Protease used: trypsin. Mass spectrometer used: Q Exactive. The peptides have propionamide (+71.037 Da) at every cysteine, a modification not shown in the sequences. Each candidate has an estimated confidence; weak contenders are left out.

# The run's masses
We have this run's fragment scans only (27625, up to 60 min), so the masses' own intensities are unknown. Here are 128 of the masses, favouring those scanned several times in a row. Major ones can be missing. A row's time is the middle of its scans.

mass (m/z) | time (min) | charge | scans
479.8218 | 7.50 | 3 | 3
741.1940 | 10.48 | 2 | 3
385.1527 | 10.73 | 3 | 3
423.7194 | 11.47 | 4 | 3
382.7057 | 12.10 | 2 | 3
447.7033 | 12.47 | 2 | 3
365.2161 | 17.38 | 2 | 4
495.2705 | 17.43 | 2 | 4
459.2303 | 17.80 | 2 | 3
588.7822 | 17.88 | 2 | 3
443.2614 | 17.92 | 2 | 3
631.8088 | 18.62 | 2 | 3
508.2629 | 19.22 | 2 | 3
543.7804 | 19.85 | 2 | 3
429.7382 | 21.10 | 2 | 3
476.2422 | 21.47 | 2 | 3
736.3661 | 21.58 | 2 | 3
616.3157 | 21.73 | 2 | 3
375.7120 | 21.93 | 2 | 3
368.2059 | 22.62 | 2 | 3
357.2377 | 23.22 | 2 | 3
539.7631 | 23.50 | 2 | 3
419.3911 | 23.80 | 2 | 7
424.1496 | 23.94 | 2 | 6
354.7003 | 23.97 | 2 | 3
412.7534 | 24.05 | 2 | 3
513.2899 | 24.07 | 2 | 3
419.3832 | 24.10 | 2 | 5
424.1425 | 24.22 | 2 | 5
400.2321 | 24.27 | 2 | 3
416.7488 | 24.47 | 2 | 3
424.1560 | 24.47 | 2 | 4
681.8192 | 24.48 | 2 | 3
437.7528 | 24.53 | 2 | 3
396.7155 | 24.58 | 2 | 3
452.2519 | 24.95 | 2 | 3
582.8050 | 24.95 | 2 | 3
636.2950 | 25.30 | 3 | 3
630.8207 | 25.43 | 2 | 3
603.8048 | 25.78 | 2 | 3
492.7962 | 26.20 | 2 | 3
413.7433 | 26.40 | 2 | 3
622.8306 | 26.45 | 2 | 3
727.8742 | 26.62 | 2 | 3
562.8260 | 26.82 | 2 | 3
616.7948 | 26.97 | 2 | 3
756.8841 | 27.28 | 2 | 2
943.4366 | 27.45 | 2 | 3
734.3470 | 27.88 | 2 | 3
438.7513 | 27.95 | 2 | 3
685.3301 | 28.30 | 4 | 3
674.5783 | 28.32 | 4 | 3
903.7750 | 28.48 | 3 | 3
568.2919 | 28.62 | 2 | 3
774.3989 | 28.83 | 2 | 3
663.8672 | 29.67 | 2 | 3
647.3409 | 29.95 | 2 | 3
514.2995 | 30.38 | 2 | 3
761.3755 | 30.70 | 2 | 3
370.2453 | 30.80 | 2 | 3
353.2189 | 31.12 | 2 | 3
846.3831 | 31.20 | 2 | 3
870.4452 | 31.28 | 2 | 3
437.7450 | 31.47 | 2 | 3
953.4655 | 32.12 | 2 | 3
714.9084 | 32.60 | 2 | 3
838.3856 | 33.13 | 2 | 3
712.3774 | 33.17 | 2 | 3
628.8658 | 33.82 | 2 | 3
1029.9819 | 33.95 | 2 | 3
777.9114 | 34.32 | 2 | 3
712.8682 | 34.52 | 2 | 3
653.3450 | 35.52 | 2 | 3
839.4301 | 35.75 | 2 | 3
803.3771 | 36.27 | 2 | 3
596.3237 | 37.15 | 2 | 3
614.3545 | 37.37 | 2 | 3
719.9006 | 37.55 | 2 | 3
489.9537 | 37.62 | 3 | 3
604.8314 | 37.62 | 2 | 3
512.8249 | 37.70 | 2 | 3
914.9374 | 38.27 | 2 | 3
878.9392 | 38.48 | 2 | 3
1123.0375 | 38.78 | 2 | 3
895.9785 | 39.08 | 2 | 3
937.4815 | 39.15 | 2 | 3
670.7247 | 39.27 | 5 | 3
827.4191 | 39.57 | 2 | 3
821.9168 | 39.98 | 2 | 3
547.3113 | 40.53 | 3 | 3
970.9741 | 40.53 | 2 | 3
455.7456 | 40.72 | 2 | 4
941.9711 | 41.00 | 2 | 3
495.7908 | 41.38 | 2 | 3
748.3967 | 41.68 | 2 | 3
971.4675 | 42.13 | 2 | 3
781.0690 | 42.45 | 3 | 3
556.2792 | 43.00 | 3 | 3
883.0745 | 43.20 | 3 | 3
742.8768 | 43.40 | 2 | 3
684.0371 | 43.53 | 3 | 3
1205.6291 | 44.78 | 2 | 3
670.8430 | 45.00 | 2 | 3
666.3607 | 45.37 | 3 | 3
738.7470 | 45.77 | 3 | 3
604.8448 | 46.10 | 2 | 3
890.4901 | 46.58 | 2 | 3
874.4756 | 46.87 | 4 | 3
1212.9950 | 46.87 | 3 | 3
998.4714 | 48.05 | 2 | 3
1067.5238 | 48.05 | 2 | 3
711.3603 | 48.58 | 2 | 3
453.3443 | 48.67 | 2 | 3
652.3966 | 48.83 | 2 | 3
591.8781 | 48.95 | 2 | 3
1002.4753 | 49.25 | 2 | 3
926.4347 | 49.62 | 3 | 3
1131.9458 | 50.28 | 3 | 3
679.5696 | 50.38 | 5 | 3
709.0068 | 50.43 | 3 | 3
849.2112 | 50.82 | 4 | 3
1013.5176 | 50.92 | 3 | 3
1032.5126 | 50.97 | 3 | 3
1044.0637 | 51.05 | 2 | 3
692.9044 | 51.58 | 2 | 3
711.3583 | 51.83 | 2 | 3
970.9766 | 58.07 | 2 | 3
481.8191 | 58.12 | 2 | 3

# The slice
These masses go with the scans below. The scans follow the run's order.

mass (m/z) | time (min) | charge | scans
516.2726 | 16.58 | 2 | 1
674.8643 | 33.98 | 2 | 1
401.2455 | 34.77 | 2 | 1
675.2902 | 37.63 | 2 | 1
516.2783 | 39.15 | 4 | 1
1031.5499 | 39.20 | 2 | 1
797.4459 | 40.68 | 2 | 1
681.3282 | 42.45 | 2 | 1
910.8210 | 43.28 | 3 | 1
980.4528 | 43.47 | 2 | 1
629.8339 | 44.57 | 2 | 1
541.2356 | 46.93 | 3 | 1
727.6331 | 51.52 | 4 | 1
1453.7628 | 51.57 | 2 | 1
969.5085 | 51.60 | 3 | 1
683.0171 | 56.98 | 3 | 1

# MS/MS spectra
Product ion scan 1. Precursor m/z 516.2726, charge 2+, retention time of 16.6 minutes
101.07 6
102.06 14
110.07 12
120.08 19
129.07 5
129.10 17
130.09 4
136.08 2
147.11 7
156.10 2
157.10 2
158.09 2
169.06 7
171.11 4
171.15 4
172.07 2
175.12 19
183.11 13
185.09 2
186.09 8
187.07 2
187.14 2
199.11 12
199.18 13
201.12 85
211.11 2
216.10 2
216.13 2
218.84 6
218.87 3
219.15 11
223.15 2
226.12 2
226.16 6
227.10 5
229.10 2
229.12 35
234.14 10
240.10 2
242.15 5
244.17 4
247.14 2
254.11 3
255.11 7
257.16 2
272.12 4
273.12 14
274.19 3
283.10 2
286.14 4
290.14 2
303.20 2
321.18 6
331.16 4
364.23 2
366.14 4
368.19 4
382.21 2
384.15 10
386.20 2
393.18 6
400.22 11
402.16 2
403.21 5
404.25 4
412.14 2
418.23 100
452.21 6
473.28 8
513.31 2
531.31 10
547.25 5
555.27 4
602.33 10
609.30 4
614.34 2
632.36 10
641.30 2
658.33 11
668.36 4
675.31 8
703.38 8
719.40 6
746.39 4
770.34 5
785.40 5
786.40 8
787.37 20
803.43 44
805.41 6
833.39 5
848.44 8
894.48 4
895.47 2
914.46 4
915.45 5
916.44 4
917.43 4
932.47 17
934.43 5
Best candidate: VEGNTLPSSK
Estimated probability: 99%
Fragment matches: 147.11 = y1; 234.14 = y2; 321.18 = y3; 418.23 = y4; 531.31 = y5; 632.36 = y6; 803.43 = y8; 932.47 = y9; 229.12 = b2; 286.14 = b3; 129.10 = y1-H2O; 130.09 = y1-NH3; 216.13 = y2-H2O; 400.22 = y4-H2O; 513.31 = y5-H2O; 614.34 = y6-H2O; 786.40 = y8-NH3; 914.46 = y9-H2O; 915.45 = y9-NH3; 211.11 = b2-H2O; 201.12 = a2; 157.10 = PS-CO internal; 169.06 = EG-H2O internal; 172.07 = GN internal; 185.09 = PS internal; 187.07 = EG internal; 216.10 = NT internal; 254.11 = PSS-H2O internal; 255.11 = GNT-H2O internal; 272.12 = PSS internal; 273.12 = GNT internal; 386.20 = GNTL internal; 102.06 = E immonium
Probably mixed in: GQESEVTGVK (2+), giving 186.09 = b2; 303.20 = y3; 402.16 = b4; 404.25 = y4; 719.40 = y7; 848.44 = y8

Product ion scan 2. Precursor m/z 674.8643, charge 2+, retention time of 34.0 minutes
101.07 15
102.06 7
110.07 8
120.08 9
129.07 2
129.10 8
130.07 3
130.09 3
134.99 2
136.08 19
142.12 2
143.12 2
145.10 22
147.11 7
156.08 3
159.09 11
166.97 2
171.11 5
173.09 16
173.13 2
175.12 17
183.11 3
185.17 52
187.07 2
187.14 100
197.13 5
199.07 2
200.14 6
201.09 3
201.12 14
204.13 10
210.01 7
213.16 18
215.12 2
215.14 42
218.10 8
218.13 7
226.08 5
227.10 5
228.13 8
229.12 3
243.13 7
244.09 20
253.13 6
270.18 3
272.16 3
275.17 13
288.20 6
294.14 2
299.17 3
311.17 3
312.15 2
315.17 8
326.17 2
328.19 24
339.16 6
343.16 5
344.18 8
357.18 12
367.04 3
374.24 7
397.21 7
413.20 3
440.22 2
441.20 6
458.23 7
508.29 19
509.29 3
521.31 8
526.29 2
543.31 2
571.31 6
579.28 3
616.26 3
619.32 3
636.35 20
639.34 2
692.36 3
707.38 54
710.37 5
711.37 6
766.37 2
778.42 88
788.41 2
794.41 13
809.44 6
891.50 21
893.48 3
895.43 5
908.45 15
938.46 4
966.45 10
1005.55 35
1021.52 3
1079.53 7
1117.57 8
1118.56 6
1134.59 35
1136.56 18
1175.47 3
Best candidate: TLENLAAQGYIR
Estimated probability: 99%
Fragment matches: 175.12 = y1; 288.20 = y2; 508.29 = y4; 636.35 = y5; 707.38 = y6; 778.42 = y7; 891.50 = y8; 1005.55 = y9; 1134.59 = y10; 215.14 = b2; 344.18 = b3; 458.23 = b4; 571.31 = b5; 619.32 = y5-NH3; 1117.57 = y10-NH3; 197.13 = b2-H2O; 326.17 = b3-H2O; 440.22 = b4-H2O; 441.20 = b4-NH3; 187.14 = a2; 543.31 = a5; 200.14 = NL-CO internal; 226.08 = EN-H2O internal; 228.13 = NL internal; 243.13 = LE internal; 244.09 = EN internal; 299.17 = NLA internal; 339.16 = LEN-H2O internal; 357.18 = LEN internal; 101.07 = Q immonium; 102.06 = E immonium; 136.08 = Y immonium

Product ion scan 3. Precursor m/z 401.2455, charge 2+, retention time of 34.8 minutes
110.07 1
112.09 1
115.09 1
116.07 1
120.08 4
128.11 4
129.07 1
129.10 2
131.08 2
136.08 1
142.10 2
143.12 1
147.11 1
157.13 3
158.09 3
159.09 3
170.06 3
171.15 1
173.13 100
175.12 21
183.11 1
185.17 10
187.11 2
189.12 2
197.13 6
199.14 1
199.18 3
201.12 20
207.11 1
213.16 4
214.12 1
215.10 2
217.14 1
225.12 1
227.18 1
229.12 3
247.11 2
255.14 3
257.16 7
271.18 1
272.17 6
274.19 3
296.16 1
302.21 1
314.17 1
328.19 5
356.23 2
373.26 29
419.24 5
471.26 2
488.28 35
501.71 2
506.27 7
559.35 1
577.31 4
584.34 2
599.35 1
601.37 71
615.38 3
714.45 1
Best candidate: SLLDVVR
Estimated probability: 99%
Fragment matches: 175.12 = y1; 274.19 = y2; 373.26 = y3; 488.28 = y4; 601.37 = y5; 714.45 = y6; 201.12 = b2; 158.09 = y1-NH3; 257.16 = y2-NH3; 356.23 = y3-NH3; 471.26 = y4-NH3; 584.34 = y5-NH3; 183.11 = b2-H2O; 173.13 = a2; 171.15 = VV-CO internal; 187.11 = DV-CO internal; 199.14 = VV internal; 199.18 = LL-CO internal; 215.10 = DV internal; 227.18 = LL internal; 229.12 = LD internal; 314.17 = DVV internal; 328.19 = LDV internal; 112.09 = R-NH3 immonium

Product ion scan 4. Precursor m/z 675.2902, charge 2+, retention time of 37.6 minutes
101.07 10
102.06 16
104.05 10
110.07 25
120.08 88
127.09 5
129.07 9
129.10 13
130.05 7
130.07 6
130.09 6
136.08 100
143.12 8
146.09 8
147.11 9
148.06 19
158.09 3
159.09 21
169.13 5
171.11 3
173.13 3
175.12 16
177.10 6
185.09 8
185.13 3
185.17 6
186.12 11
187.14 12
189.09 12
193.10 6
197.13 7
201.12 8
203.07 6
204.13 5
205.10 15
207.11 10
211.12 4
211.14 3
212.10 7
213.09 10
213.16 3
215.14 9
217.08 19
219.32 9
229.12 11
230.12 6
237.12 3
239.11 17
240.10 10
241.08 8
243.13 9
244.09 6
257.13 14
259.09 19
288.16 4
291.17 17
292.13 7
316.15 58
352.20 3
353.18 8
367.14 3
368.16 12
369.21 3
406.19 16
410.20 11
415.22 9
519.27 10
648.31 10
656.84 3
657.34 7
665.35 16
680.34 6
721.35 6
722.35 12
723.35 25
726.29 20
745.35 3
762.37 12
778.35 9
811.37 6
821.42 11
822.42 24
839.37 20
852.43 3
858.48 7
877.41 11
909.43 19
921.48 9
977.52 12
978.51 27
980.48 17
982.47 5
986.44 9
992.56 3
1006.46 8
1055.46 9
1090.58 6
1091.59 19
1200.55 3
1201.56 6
Best candidate: DPMEVMDEVER
Estimated probability: 75%
Fragment matches: 175.12 = y1; 778.35 = y6; 877.41 = y7; 1006.46 = y8; 213.09 = b2; 158.09 = y1-NH3; 185.09 = a2; 102.06 = E immonium; 104.05 = M immonium

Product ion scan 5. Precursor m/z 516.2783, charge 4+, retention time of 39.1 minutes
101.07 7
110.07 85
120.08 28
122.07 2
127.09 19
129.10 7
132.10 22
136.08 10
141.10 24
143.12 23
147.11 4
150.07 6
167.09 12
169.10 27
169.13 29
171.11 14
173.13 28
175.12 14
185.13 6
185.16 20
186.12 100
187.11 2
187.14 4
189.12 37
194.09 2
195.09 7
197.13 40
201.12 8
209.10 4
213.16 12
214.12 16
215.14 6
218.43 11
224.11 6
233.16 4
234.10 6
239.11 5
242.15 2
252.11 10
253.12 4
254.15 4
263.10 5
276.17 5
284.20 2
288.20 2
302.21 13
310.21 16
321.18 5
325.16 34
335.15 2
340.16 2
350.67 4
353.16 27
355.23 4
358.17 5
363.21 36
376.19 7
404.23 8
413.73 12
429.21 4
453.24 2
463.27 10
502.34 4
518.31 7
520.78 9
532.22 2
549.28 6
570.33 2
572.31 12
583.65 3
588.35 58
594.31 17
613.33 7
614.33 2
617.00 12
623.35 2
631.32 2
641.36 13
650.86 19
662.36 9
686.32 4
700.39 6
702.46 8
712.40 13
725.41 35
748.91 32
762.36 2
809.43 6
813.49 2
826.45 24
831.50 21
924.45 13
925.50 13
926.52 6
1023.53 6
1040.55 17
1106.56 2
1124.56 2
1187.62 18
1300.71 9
Best candidate: NVTGGHPVIFDVTHALQTR
Estimated probability: 99%
Fragment matches: 175.12 = y1; 276.17 = y2; 404.23 = y3; 588.35 = y5; 725.41 = y6; 363.21 = y6^2; 826.45 = y7; 413.73 = y7^2; 463.27 = y8^2; 1040.55 = y9; 520.78 = y9^2; 1187.62 = y10; 594.31 = y10^2; 1300.71 = y11; 650.86 = y11^2; 700.39 = y12^2; 748.91 = y13^2; 617.00 = y17^3; 214.12 = b2; 429.21 = b5; 809.43 = y7-NH3; 1023.53 = y9-NH3; 186.12 = a2; 167.09 = GH-CO internal; 169.13 = PV-CO internal; 173.13 = VT-CO internal; 185.13 = AL internal; 185.16 = VI-CO internal; 195.09 = GH internal; 197.13 = PV internal; 201.12 = VT internal; 209.10 = HA internal; 213.16 = VI internal; 239.11 = TH internal; 242.15 = LQ internal; 252.11 = GGH internal; 263.10 = FD internal; 310.21 = PVI internal; 353.16 = TGGH internal; 376.19 = IFD internal; 572.31 = PVIFD internal; 101.07 = Q immonium; 110.07 = H immonium; 120.08 = F immonium

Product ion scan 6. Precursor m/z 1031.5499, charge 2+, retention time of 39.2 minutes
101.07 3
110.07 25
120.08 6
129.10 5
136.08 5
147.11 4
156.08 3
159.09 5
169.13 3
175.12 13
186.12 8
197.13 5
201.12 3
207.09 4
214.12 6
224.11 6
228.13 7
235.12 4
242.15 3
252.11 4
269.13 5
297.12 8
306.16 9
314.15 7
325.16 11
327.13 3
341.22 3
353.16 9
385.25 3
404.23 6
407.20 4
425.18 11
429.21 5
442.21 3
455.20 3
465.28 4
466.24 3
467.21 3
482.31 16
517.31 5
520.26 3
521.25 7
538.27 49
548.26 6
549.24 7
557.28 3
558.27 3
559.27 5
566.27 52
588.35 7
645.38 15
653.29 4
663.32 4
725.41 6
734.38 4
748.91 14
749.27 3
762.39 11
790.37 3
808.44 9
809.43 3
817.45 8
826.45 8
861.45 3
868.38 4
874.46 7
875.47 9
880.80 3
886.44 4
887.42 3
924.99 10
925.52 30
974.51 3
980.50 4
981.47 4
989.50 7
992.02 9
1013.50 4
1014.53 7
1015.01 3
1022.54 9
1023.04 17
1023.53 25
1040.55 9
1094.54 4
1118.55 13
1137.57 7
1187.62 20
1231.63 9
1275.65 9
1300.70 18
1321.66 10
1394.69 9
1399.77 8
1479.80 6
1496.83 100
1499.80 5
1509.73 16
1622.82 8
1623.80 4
Same neutral mass as scan 5, at another charge and at about the same time. Shared peaks include that scan's y3, y5, y6, y7, y9, y10, y11 and y13^2.
Best candidate: NVTGGHPVIFDVTHALQTR
Estimated probability: 99%
Fragment matches: 175.12 = y1; 404.23 = y3; 517.31 = y4; 588.35 = y5; 725.41 = y6; 826.45 = y7; 925.52 = y8; 1040.55 = y9; 1187.62 = y10; 1300.70 = y11; 1399.77 = y12; 1496.83 = y13; 748.91 = y13^2; 817.45 = y14^2; 874.46 = y16^2; 924.99 = y17^2; 214.12 = b2; 429.21 = b5; 566.27 = b6; 663.32 = b7; 762.39 = b8; 875.47 = b9; 1022.54 = b10; 1137.57 = b11; 808.44 = y7-H2O; 809.43 = y7-NH3; 1023.53 = y9-NH3; 1479.80 = y13-NH3; 548.26 = b6-H2O; 549.24 = b6-NH3; 186.12 = a2; 538.27 = a6; 1023.04 = p-NH3^2; 169.13 = PV-CO internal; 197.13 = PV internal; 201.12 = VT internal; 235.12 = HP internal; 242.15 = LQ internal; 252.11 = GGH internal; 353.16 = TGGH internal; 101.07 = Q immonium; 110.07 = H immonium; 120.08 = F immonium

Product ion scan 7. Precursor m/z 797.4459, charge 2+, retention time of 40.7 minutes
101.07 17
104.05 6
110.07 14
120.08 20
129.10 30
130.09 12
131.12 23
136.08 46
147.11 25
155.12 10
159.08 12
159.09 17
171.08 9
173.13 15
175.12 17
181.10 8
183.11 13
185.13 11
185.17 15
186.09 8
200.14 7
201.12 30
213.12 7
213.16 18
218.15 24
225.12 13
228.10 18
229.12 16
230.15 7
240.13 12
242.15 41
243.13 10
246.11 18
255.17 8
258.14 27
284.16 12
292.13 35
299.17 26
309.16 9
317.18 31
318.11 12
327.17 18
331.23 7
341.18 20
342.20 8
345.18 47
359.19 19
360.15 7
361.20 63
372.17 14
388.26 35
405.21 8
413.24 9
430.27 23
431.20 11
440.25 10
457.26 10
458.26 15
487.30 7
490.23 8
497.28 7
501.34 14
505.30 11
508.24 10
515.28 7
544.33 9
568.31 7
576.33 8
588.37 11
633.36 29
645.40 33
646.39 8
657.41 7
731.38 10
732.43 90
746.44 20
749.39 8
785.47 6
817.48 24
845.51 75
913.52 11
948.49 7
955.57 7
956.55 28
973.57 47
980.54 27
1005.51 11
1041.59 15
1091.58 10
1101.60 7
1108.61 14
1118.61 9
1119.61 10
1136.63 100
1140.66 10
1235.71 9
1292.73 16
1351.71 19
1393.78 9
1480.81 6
Best candidate: ISTGVYQLSGSLGLAK
Estimated probability: 99%
Fragment matches: 147.11 = y1; 218.15 = y2; 331.23 = y3; 388.26 = y4; 501.34 = y5; 588.37 = y6; 645.40 = y7; 732.43 = y8; 845.51 = y9; 973.57 = y10; 1136.63 = y11; 1235.71 = y12; 1292.73 = y13; 1393.78 = y14; 1480.81 = y15; 201.12 = b2; 359.19 = b4; 458.26 = b5; 749.39 = b7; 129.10 = y1-H2O; 130.09 = y1-NH3; 200.14 = y2-H2O; 955.57 = y10-H2O; 956.55 = y10-NH3; 1118.61 = y11-H2O; 1119.61 = y11-NH3; 183.11 = b2-H2O; 284.16 = b3-H2O; 341.18 = b4-H2O; 440.25 = b5-H2O; 731.38 = b7-H2O; 173.13 = a2; 430.27 = a5; 159.08 = TG internal; 185.13 = LA internal; 228.10 = STG-H2O internal; 240.13 = TGV-H2O internal; 246.11 = STG internal; 258.14 = TGV internal; 292.13 = YQ internal; 345.18 = STGV internal; 405.21 = YQL internal; 101.07 = Q immonium; 136.08 = Y immonium
Probably mixed in: IQGWQYALGASGTIK (2+), giving 242.15 = b2; 299.17 = b3; 505.30 = y5; 576.33 = y6; 633.36 = y7; 746.44 = y8; 817.48 = y9; 980.54 = y10; 1108.61 = y11; 1351.71 = y13

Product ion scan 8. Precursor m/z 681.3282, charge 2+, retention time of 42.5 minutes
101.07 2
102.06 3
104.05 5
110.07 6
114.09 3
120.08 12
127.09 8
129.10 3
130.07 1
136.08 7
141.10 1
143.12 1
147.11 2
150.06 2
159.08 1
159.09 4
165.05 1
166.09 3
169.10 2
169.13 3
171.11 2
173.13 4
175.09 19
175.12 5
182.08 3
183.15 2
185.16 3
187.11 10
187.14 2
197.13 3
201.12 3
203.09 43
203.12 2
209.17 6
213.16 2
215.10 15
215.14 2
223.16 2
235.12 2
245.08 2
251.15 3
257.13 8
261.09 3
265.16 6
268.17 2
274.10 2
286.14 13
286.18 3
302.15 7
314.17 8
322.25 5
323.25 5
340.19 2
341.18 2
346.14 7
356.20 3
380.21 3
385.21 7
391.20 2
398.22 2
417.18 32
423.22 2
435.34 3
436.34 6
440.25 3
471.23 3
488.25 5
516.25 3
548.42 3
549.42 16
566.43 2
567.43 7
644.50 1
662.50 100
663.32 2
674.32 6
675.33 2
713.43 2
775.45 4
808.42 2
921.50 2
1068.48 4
Best candidate: unknown

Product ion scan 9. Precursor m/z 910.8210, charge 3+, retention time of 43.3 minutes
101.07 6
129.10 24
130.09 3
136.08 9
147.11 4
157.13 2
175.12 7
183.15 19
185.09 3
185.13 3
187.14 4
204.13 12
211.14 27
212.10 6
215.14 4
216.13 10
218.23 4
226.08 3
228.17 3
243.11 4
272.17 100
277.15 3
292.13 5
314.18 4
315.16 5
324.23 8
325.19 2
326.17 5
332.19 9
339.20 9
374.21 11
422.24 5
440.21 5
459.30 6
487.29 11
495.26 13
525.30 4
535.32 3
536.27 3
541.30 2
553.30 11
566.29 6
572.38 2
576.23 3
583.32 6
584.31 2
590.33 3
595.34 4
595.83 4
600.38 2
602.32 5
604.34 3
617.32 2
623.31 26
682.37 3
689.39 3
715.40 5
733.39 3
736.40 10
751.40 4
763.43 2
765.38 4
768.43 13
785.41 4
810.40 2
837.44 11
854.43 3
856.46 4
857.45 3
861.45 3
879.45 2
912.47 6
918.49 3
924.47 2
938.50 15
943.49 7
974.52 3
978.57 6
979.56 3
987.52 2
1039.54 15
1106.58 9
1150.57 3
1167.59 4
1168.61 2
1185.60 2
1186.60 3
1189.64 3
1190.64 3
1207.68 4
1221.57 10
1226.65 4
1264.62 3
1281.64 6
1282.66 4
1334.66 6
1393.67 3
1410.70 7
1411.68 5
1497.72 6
Best candidate: SKPIDNLPLQTIENQTTTLGAYQGK
Estimated probability: 99%
Fragment matches: 147.11 = y1; 204.13 = y2; 332.19 = y3; 495.26 = y4; 566.29 = y5; 623.31 = y6; 736.40 = y7; 837.44 = y8; 938.50 = y9; 1039.54 = y10; 1167.59 = y11; 584.31 = y11^2; 1281.64 = y12; 1410.70 = y13; 216.13 = b2; 541.30 = b5; 768.43 = b7; 978.57 = b9; 1207.68 = b11; 604.34 = b11^2; 129.10 = y1-H2O; 130.09 = y1-NH3; 314.18 = y3-H2O; 315.16 = y3-NH3; 1150.57 = y11-NH3; 1264.62 = y12-NH3; 1393.67 = y13-NH3; 924.47 = y17-H2O^2; 751.40 = b7-NH3; 1190.64 = b11-NH3; 595.34 = b11-H2O^2; 595.83 = b11-NH3^2; 292.13 = GAY internal; 324.23 = LPL internal; 325.19 = NLP internal; 326.17 = PID internal; 339.20 = PLQ internal; 553.30 = PIDNL internal; 101.07 = Q immonium; 136.08 = Y immonium

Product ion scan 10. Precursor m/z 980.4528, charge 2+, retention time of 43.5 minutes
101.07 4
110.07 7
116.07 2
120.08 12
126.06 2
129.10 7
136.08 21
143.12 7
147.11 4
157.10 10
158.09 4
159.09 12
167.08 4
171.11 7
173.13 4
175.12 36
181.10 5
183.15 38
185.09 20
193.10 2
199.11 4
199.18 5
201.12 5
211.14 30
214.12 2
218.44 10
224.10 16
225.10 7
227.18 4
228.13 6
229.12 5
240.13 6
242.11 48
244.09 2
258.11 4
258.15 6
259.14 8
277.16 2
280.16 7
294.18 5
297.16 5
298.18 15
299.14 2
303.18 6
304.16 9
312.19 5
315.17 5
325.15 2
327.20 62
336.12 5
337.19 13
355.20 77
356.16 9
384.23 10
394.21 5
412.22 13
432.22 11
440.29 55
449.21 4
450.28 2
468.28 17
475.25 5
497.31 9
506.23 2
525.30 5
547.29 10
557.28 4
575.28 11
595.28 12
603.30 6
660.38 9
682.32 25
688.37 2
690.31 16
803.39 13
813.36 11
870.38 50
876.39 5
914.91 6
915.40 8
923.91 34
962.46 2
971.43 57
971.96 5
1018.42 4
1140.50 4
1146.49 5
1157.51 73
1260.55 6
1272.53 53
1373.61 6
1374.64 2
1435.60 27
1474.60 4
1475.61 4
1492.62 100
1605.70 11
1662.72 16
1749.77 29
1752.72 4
Best candidate: LPSGIGYDWTGMSYQER
Estimated probability: 99%
Fragment matches: 175.12 = y1; 304.16 = y2; 432.22 = y3; 595.28 = y4; 682.32 = y5; 813.36 = y6; 870.38 = y7; 971.43 = y8; 1157.51 = y9; 1272.53 = y10; 1435.60 = y11; 1492.62 = y12; 1605.70 = y13; 1662.72 = y14; 1749.77 = y15; 923.91 = y16^2; 211.14 = b2; 298.18 = b3; 355.20 = b4; 468.28 = b5; 525.30 = b6; 688.37 = b7; 803.39 = b8; 158.09 = y1-NH3; 1474.60 = y12-H2O; 914.91 = y16-H2O^2; 915.40 = y16-NH3^2; 280.16 = b3-H2O; 337.19 = b4-H2O; 183.15 = a2; 327.20 = a4; 440.29 = a5; 497.31 = a6; 660.38 = a7; 143.12 = GI-CO internal; 157.10 = PS-CO internal; 167.08 = PS-H2O internal; 171.11 = GI internal; 185.09 = PS internal; 224.10 = PSG-H2O internal; 228.13 = GIG internal; 240.13 = SGI-H2O internal; 242.11 = PSG internal; 258.11 = QE internal; 258.15 = SGI internal; 315.17 = SGIG internal; 336.12 = GYD internal; 412.22 = PSGIG internal; 449.21 = IGYD internal; 575.28 = PSGIGY internal; 101.07 = Q immonium; 136.08 = Y immonium; 159.09 = W immonium; 1475.61 = y12-H2O isotope

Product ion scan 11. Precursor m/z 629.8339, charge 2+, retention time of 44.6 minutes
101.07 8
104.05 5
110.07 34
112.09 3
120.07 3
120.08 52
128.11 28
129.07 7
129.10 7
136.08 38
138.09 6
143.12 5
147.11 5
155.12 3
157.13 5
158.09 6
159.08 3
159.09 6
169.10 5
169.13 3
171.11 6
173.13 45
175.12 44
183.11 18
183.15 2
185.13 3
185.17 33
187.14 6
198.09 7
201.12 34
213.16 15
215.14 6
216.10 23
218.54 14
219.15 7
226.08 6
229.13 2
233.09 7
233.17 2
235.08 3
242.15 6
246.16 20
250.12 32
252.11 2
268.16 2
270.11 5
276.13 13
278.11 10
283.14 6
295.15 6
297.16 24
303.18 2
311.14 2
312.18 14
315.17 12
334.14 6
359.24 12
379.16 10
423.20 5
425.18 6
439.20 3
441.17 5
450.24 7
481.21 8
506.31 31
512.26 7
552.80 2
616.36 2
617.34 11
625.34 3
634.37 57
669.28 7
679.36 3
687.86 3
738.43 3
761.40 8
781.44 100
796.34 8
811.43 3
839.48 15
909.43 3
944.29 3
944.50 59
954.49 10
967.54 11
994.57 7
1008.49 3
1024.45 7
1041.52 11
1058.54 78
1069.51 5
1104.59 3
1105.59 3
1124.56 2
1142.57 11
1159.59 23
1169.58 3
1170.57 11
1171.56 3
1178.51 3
Best candidate: VTNYFQFIAR
Estimated probability: 99%
Fragment matches: 175.12 = y1; 246.16 = y2; 359.24 = y3; 506.31 = y4; 634.37 = y5; 781.44 = y6; 944.50 = y7; 1058.54 = y8; 1159.59 = y9; 201.12 = b2; 315.17 = b3; 158.09 = y1-NH3; 229.13 = y2-NH3; 617.34 = y5-NH3; 1041.52 = y8-NH3; 1142.57 = y9-NH3; 183.11 = b2-H2O; 297.16 = b3-H2O; 173.13 = a2; 157.13 = IA-CO internal; 185.13 = IA internal; 198.09 = TN-H2O internal; 216.10 = TN internal; 250.12 = NY-CO internal; 276.13 = FQ internal; 278.11 = NY internal; 283.14 = YF-CO internal; 311.14 = YF internal; 379.16 = TNY internal; 423.20 = FQF internal; 425.18 = NYF internal; 439.20 = YFQ internal; 101.07 = Q immonium; 112.09 = R-NH3 immonium; 120.08 = F immonium; 136.08 = Y immonium

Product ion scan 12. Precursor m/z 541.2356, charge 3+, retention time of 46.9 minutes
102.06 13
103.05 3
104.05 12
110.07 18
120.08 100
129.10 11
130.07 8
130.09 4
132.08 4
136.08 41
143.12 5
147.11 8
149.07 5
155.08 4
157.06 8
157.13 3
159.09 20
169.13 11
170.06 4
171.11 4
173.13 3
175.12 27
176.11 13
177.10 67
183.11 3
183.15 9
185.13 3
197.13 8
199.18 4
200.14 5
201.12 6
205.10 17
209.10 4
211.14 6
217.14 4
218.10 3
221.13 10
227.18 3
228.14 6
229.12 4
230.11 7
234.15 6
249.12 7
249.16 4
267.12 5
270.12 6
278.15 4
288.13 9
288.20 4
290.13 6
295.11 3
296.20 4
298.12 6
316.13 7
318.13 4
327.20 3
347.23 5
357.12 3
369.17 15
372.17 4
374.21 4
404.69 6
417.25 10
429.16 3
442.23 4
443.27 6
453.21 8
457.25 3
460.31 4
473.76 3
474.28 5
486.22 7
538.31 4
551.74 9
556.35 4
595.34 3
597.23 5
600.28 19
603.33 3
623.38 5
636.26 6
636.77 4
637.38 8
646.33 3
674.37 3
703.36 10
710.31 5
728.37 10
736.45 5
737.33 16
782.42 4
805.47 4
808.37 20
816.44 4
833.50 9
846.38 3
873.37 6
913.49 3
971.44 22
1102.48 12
Best candidate: GFEWMYAHFYDR
Estimated probability: 99%
Fragment matches: 175.12 = y1; 453.21 = y3; 600.28 = y4; 737.33 = y5; 369.17 = y5^2; 808.37 = y6; 404.69 = y6^2; 971.44 = y7; 486.22 = y7^2; 1102.48 = y8; 551.74 = y8^2; 205.10 = b2; 218.10 = y3-H2O^2; 316.13 = b3-H2O; 177.10 = a2; 209.10 = AH internal; 267.12 = MY-CO internal; 290.13 = WM-CO internal; 295.11 = MY internal; 318.13 = WM internal; 372.17 = YAH internal; 102.06 = E immonium; 104.05 = M immonium; 110.07 = H immonium; 120.08 = F immonium; 136.08 = Y immonium; 159.09 = W immonium

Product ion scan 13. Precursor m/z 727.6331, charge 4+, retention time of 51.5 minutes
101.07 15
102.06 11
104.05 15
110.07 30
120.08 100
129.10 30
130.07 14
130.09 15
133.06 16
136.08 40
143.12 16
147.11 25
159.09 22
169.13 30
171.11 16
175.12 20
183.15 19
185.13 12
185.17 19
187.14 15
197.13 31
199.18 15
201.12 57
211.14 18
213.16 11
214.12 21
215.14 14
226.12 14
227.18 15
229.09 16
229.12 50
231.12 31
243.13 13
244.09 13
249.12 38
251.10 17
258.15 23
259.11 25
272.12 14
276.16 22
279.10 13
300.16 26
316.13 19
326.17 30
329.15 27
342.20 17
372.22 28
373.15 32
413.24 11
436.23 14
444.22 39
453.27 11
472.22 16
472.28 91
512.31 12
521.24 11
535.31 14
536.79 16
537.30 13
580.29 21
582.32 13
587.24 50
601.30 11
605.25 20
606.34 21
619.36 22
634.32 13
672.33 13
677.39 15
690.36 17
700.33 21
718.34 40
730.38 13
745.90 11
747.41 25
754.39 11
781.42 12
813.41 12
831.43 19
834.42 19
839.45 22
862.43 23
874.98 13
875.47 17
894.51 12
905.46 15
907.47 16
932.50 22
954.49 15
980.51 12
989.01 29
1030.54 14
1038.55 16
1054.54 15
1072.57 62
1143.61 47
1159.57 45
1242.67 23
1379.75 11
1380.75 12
Best candidate: EFGGVDILVNNAGIQHVAPLDQFPVEK at M+1
Estimated probability: 98%
Fragment matches: 147.11 = y1; 276.16 = y2; 472.28 = y4; 619.36 = y5; 747.41 = y6; 862.43 = y7; 1072.57 = y9; 536.79 = y9^2; 1143.61 = y10; 1242.67 = y11; 1379.75 = y12; 690.36 = y12^2; 754.39 = y13^2; 839.45 = y15^2; 874.98 = y16^2; 989.01 = y18^2; 1038.55 = y19^2; 605.25 = b6; 718.34 = b7; 831.43 = b8; 129.10 = y1-H2O; 130.09 = y1-NH3; 258.15 = y2-H2O; 130.07 = y2-NH3^2; 730.38 = y6-NH3; 1054.54 = y9-H2O; 745.90 = y13-NH3^2; 980.51 = y18-NH3^2; 1380.75 = y26-NH3^2; 259.11 = b2-H2O; 316.13 = b3-H2O; 373.15 = b4-H2O; 472.22 = b5-H2O; 587.24 = b6-H2O; 700.33 = b7-H2O; 813.41 = b8-H2O; 102.06 = a1; 249.12 = a2; 143.12 = GI-CO internal; 169.13 = PV-CO internal; 171.11 = GI internal; 183.15 = PL-CO internal; 185.17 = LV-CO internal; 197.13 = PV internal; 199.18 = IL-CO internal; 201.12 = DI-CO internal; 211.14 = PL internal; 213.16 = LV internal; 214.12 = VN internal; 227.18 = IL internal; 229.09 = NN internal; 229.12 = DI internal; 244.09 = DQ internal; 272.12 = GVD internal; 326.17 = PLD internal; 329.15 = GGVD internal; 342.20 = DIL internal; 436.23 = GIQH internal; 601.30 = PLDQF internal; 101.07 = Q immonium; 110.07 = H immonium; 120.08 = F immonium; 875.47 = y16^2 isotope

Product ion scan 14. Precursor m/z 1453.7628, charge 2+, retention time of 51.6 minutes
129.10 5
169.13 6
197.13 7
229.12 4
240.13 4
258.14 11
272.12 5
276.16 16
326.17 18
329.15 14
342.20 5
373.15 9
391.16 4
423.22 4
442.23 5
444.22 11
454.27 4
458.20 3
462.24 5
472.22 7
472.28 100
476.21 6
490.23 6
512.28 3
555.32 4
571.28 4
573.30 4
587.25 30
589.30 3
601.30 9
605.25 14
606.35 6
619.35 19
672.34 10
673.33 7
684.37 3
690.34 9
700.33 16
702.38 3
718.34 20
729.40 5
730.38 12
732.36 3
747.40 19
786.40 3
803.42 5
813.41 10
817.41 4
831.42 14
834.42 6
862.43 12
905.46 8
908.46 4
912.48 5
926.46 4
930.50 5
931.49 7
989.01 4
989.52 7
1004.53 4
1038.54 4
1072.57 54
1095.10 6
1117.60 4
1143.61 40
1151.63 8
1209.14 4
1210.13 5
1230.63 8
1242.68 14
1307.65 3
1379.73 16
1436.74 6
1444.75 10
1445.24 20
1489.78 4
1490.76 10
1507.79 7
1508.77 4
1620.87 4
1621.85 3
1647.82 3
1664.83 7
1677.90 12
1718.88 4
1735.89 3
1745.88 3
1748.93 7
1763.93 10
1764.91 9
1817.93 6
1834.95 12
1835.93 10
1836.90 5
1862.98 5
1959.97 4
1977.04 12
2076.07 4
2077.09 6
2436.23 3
Best candidate: EFGGVDILVNNAGIQHVAPLDQFPVEK
Estimated probability: 99%
Fragment matches: 276.16 = y2; 472.28 = y4; 619.35 = y5; 747.40 = y6; 862.43 = y7; 1072.57 = y9; 1143.61 = y10; 1242.68 = y11; 1379.73 = y12; 1507.79 = y13; 1620.87 = y14; 1677.90 = y15; 1748.93 = y16; 1862.98 = y17; 1977.04 = y18; 989.01 = y18^2; 2076.07 = y19; 1038.54 = y19^2; 1095.10 = y20^2; 1151.63 = y21^2; 1209.14 = y22^2; 391.16 = b4; 490.23 = b5; 605.25 = b6; 718.34 = b7; 831.42 = b8; 930.50 = b9; 1664.83 = b16; 1763.93 = b17; 1834.95 = b18; 129.10 = y1-H2O; 258.14 = y2-H2O; 454.27 = y4-H2O; 729.40 = y6-H2O; 730.38 = y6-NH3; 1489.78 = y13-H2O; 1490.76 = y13-NH3; 1959.97 = y18-NH3; 373.15 = b4-H2O; 472.22 = b5-H2O; 587.25 = b6-H2O; 700.33 = b7-H2O; 813.41 = b8-H2O; 912.48 = b9-H2O; 1647.82 = b16-NH3; 1745.88 = b17-H2O; 1817.93 = b18-NH3; 1307.65 = b25-NH3^2; 462.24 = a5; 690.34 = a7; 1444.75 = p-H2O^2; 1445.24 = p-NH3^2; 169.13 = PV-CO internal; 197.13 = PV internal; 229.12 = DI internal; 272.12 = GVD internal; 326.17 = PLD internal; 329.15 = GGVD internal; 342.20 = DIL internal; 601.30 = PLDQF internal; 989.52 = y18^2 isotope; 2077.09 = y19 isotope

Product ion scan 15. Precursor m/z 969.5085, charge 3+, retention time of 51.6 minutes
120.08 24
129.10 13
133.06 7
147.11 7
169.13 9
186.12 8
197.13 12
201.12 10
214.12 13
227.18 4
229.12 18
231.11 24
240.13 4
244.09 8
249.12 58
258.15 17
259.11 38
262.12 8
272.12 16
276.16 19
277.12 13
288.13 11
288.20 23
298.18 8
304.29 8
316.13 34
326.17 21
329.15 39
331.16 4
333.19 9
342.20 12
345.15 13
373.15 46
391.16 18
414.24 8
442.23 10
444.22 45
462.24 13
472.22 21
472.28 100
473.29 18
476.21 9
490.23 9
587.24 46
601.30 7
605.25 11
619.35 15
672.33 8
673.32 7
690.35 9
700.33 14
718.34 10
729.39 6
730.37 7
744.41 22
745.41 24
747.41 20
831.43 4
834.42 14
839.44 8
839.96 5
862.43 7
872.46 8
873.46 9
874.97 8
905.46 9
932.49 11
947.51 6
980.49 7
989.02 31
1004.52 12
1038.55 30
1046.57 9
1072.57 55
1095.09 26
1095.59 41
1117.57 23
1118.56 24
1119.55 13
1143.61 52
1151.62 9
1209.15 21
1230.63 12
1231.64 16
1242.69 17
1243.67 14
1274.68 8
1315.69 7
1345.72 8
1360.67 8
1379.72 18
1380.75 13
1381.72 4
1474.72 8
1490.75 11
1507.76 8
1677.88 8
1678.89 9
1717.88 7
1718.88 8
Same neutral mass as scan 14, at another charge and at about the same time. Recurring here: that scan's y12, y13, y15, y18^2, y19^2, y20^2, y21^2 and y22^2.
Best candidate: EFGGVDILVNNAGIQHVAPLDQFPVEK
Estimated probability: 99%
Fragment matches: 147.11 = y1; 276.16 = y2; 472.28 = y4; 619.35 = y5; 747.41 = y6; 862.43 = y7; 1072.57 = y9; 1143.61 = y10; 1242.69 = y11; 1379.72 = y12; 1507.76 = y13; 1677.88 = y15; 839.44 = y15^2; 874.97 = y16^2; 989.02 = y18^2; 1038.55 = y19^2; 1095.09 = y20^2; 1151.62 = y21^2; 1209.15 = y22^2; 1315.69 = y25^2; 277.12 = b2; 391.16 = b4; 490.23 = b5; 605.25 = b6; 718.34 = b7; 831.43 = b8; 129.10 = y1-H2O; 258.15 = y2-H2O; 729.39 = y6-H2O; 730.37 = y6-NH3; 1490.75 = y13-NH3; 745.41 = y13-H2O^2; 980.49 = y18-NH3^2; 259.11 = b2-H2O; 316.13 = b3-H2O; 373.15 = b4-H2O; 472.22 = b5-H2O; 587.24 = b6-H2O; 700.33 = b7-H2O; 1381.72 = b14-H2O; 873.46 = b17-H2O^2; 249.12 = a2; 169.13 = PV-CO internal; 186.12 = VN-CO internal; 197.13 = PV internal; 201.12 = DI-CO internal; 214.12 = VN internal; 227.18 = IL internal; 229.12 = DI internal; 244.09 = DQ internal; 262.12 = FGG internal; 272.12 = GVD internal; 326.17 = PLD internal; 329.15 = GGVD internal; 342.20 = DIL internal; 601.30 = PLDQF internal; 120.08 = F immonium; 1095.59 = y20^2 isotope; 1678.89 = y15 isotope

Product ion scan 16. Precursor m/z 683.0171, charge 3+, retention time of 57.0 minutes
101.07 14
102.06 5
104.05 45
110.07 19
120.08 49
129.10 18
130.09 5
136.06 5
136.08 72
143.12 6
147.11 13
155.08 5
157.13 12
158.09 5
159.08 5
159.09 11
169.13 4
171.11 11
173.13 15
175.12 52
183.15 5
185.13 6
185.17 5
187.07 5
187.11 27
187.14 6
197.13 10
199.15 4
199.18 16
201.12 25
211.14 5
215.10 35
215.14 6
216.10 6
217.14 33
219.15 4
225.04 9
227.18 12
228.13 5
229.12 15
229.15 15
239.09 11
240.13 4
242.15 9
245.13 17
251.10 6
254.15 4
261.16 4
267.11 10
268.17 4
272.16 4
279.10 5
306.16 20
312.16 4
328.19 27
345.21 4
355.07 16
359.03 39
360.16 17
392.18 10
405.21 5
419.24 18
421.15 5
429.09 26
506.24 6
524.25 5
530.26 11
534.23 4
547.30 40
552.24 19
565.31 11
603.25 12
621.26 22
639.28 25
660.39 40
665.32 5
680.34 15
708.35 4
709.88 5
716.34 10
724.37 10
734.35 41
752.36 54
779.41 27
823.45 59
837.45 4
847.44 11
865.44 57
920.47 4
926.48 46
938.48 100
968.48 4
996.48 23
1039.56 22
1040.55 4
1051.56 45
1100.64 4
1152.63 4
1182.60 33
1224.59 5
Best candidate: EHDGLSLIMIDYLQLMR
Estimated probability: 99%
Fragment matches: 175.12 = y1; 306.16 = y2; 419.24 = y3; 547.30 = y4; 660.39 = y5; 823.45 = y6; 938.48 = y7; 1051.56 = y8; 1182.60 = y9; 267.11 = b2; 552.24 = b5; 639.28 = b6; 752.36 = b7; 865.44 = b8; 996.48 = b9; 1224.59 = b11; 158.09 = y1-NH3; 920.47 = y7-H2O; 421.15 = b4-H2O; 534.23 = b5-H2O; 621.26 = b6-H2O; 734.35 = b7-H2O; 847.44 = b8-H2O; 102.06 = a1; 524.25 = a5; 724.37 = a7; 837.45 = a8; 968.48 = a9; 143.12 = GL-CO internal; 171.11 = GL internal; 173.13 = LS-CO internal; 199.18 = LI-CO internal; 201.12 = LS internal; 217.14 = IM-CO internal; 227.18 = LI internal; 229.12 = ID internal; 242.15 = LQ internal; 245.13 = IM internal; 251.10 = DY-CO internal; 279.10 = DY internal; 360.16 = MID internal; 392.18 = IDY internal; 405.21 = YLQ internal; 101.07 = Q immonium; 104.05 = M immonium; 110.07 = H immonium; 136.08 = Y immonium

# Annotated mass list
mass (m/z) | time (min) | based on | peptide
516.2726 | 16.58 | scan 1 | VEGNTLPSSK
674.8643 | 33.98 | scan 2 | TLENLAAQGYIR
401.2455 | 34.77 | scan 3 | SLLDVVR
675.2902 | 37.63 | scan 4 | DPMEVMDEVER (uncertain)
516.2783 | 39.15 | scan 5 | NVTGGHPVIFDVTHALQTR
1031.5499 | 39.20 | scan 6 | NVTGGHPVIFDVTHALQTR
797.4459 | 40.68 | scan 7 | ISTGVYQLSGSLGLAK
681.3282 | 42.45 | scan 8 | unknown
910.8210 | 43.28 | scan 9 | SKPIDNLPLQTIENQTTTLGAYQGK
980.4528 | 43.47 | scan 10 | LPSGIGYDWTGMSYQER
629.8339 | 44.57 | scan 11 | VTNYFQFIAR
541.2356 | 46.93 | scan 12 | GFEWMYAHFYDR
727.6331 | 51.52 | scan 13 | EFGGVDILVNNAGIQHVAPLDQFPVEK at M+1
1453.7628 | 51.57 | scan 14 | EFGGVDILVNNAGIQHVAPLDQFPVEK
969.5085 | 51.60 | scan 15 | EFGGVDILVNNAGIQHVAPLDQFPVEK
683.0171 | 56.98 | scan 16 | EHDGLSLIMIDYLQLMR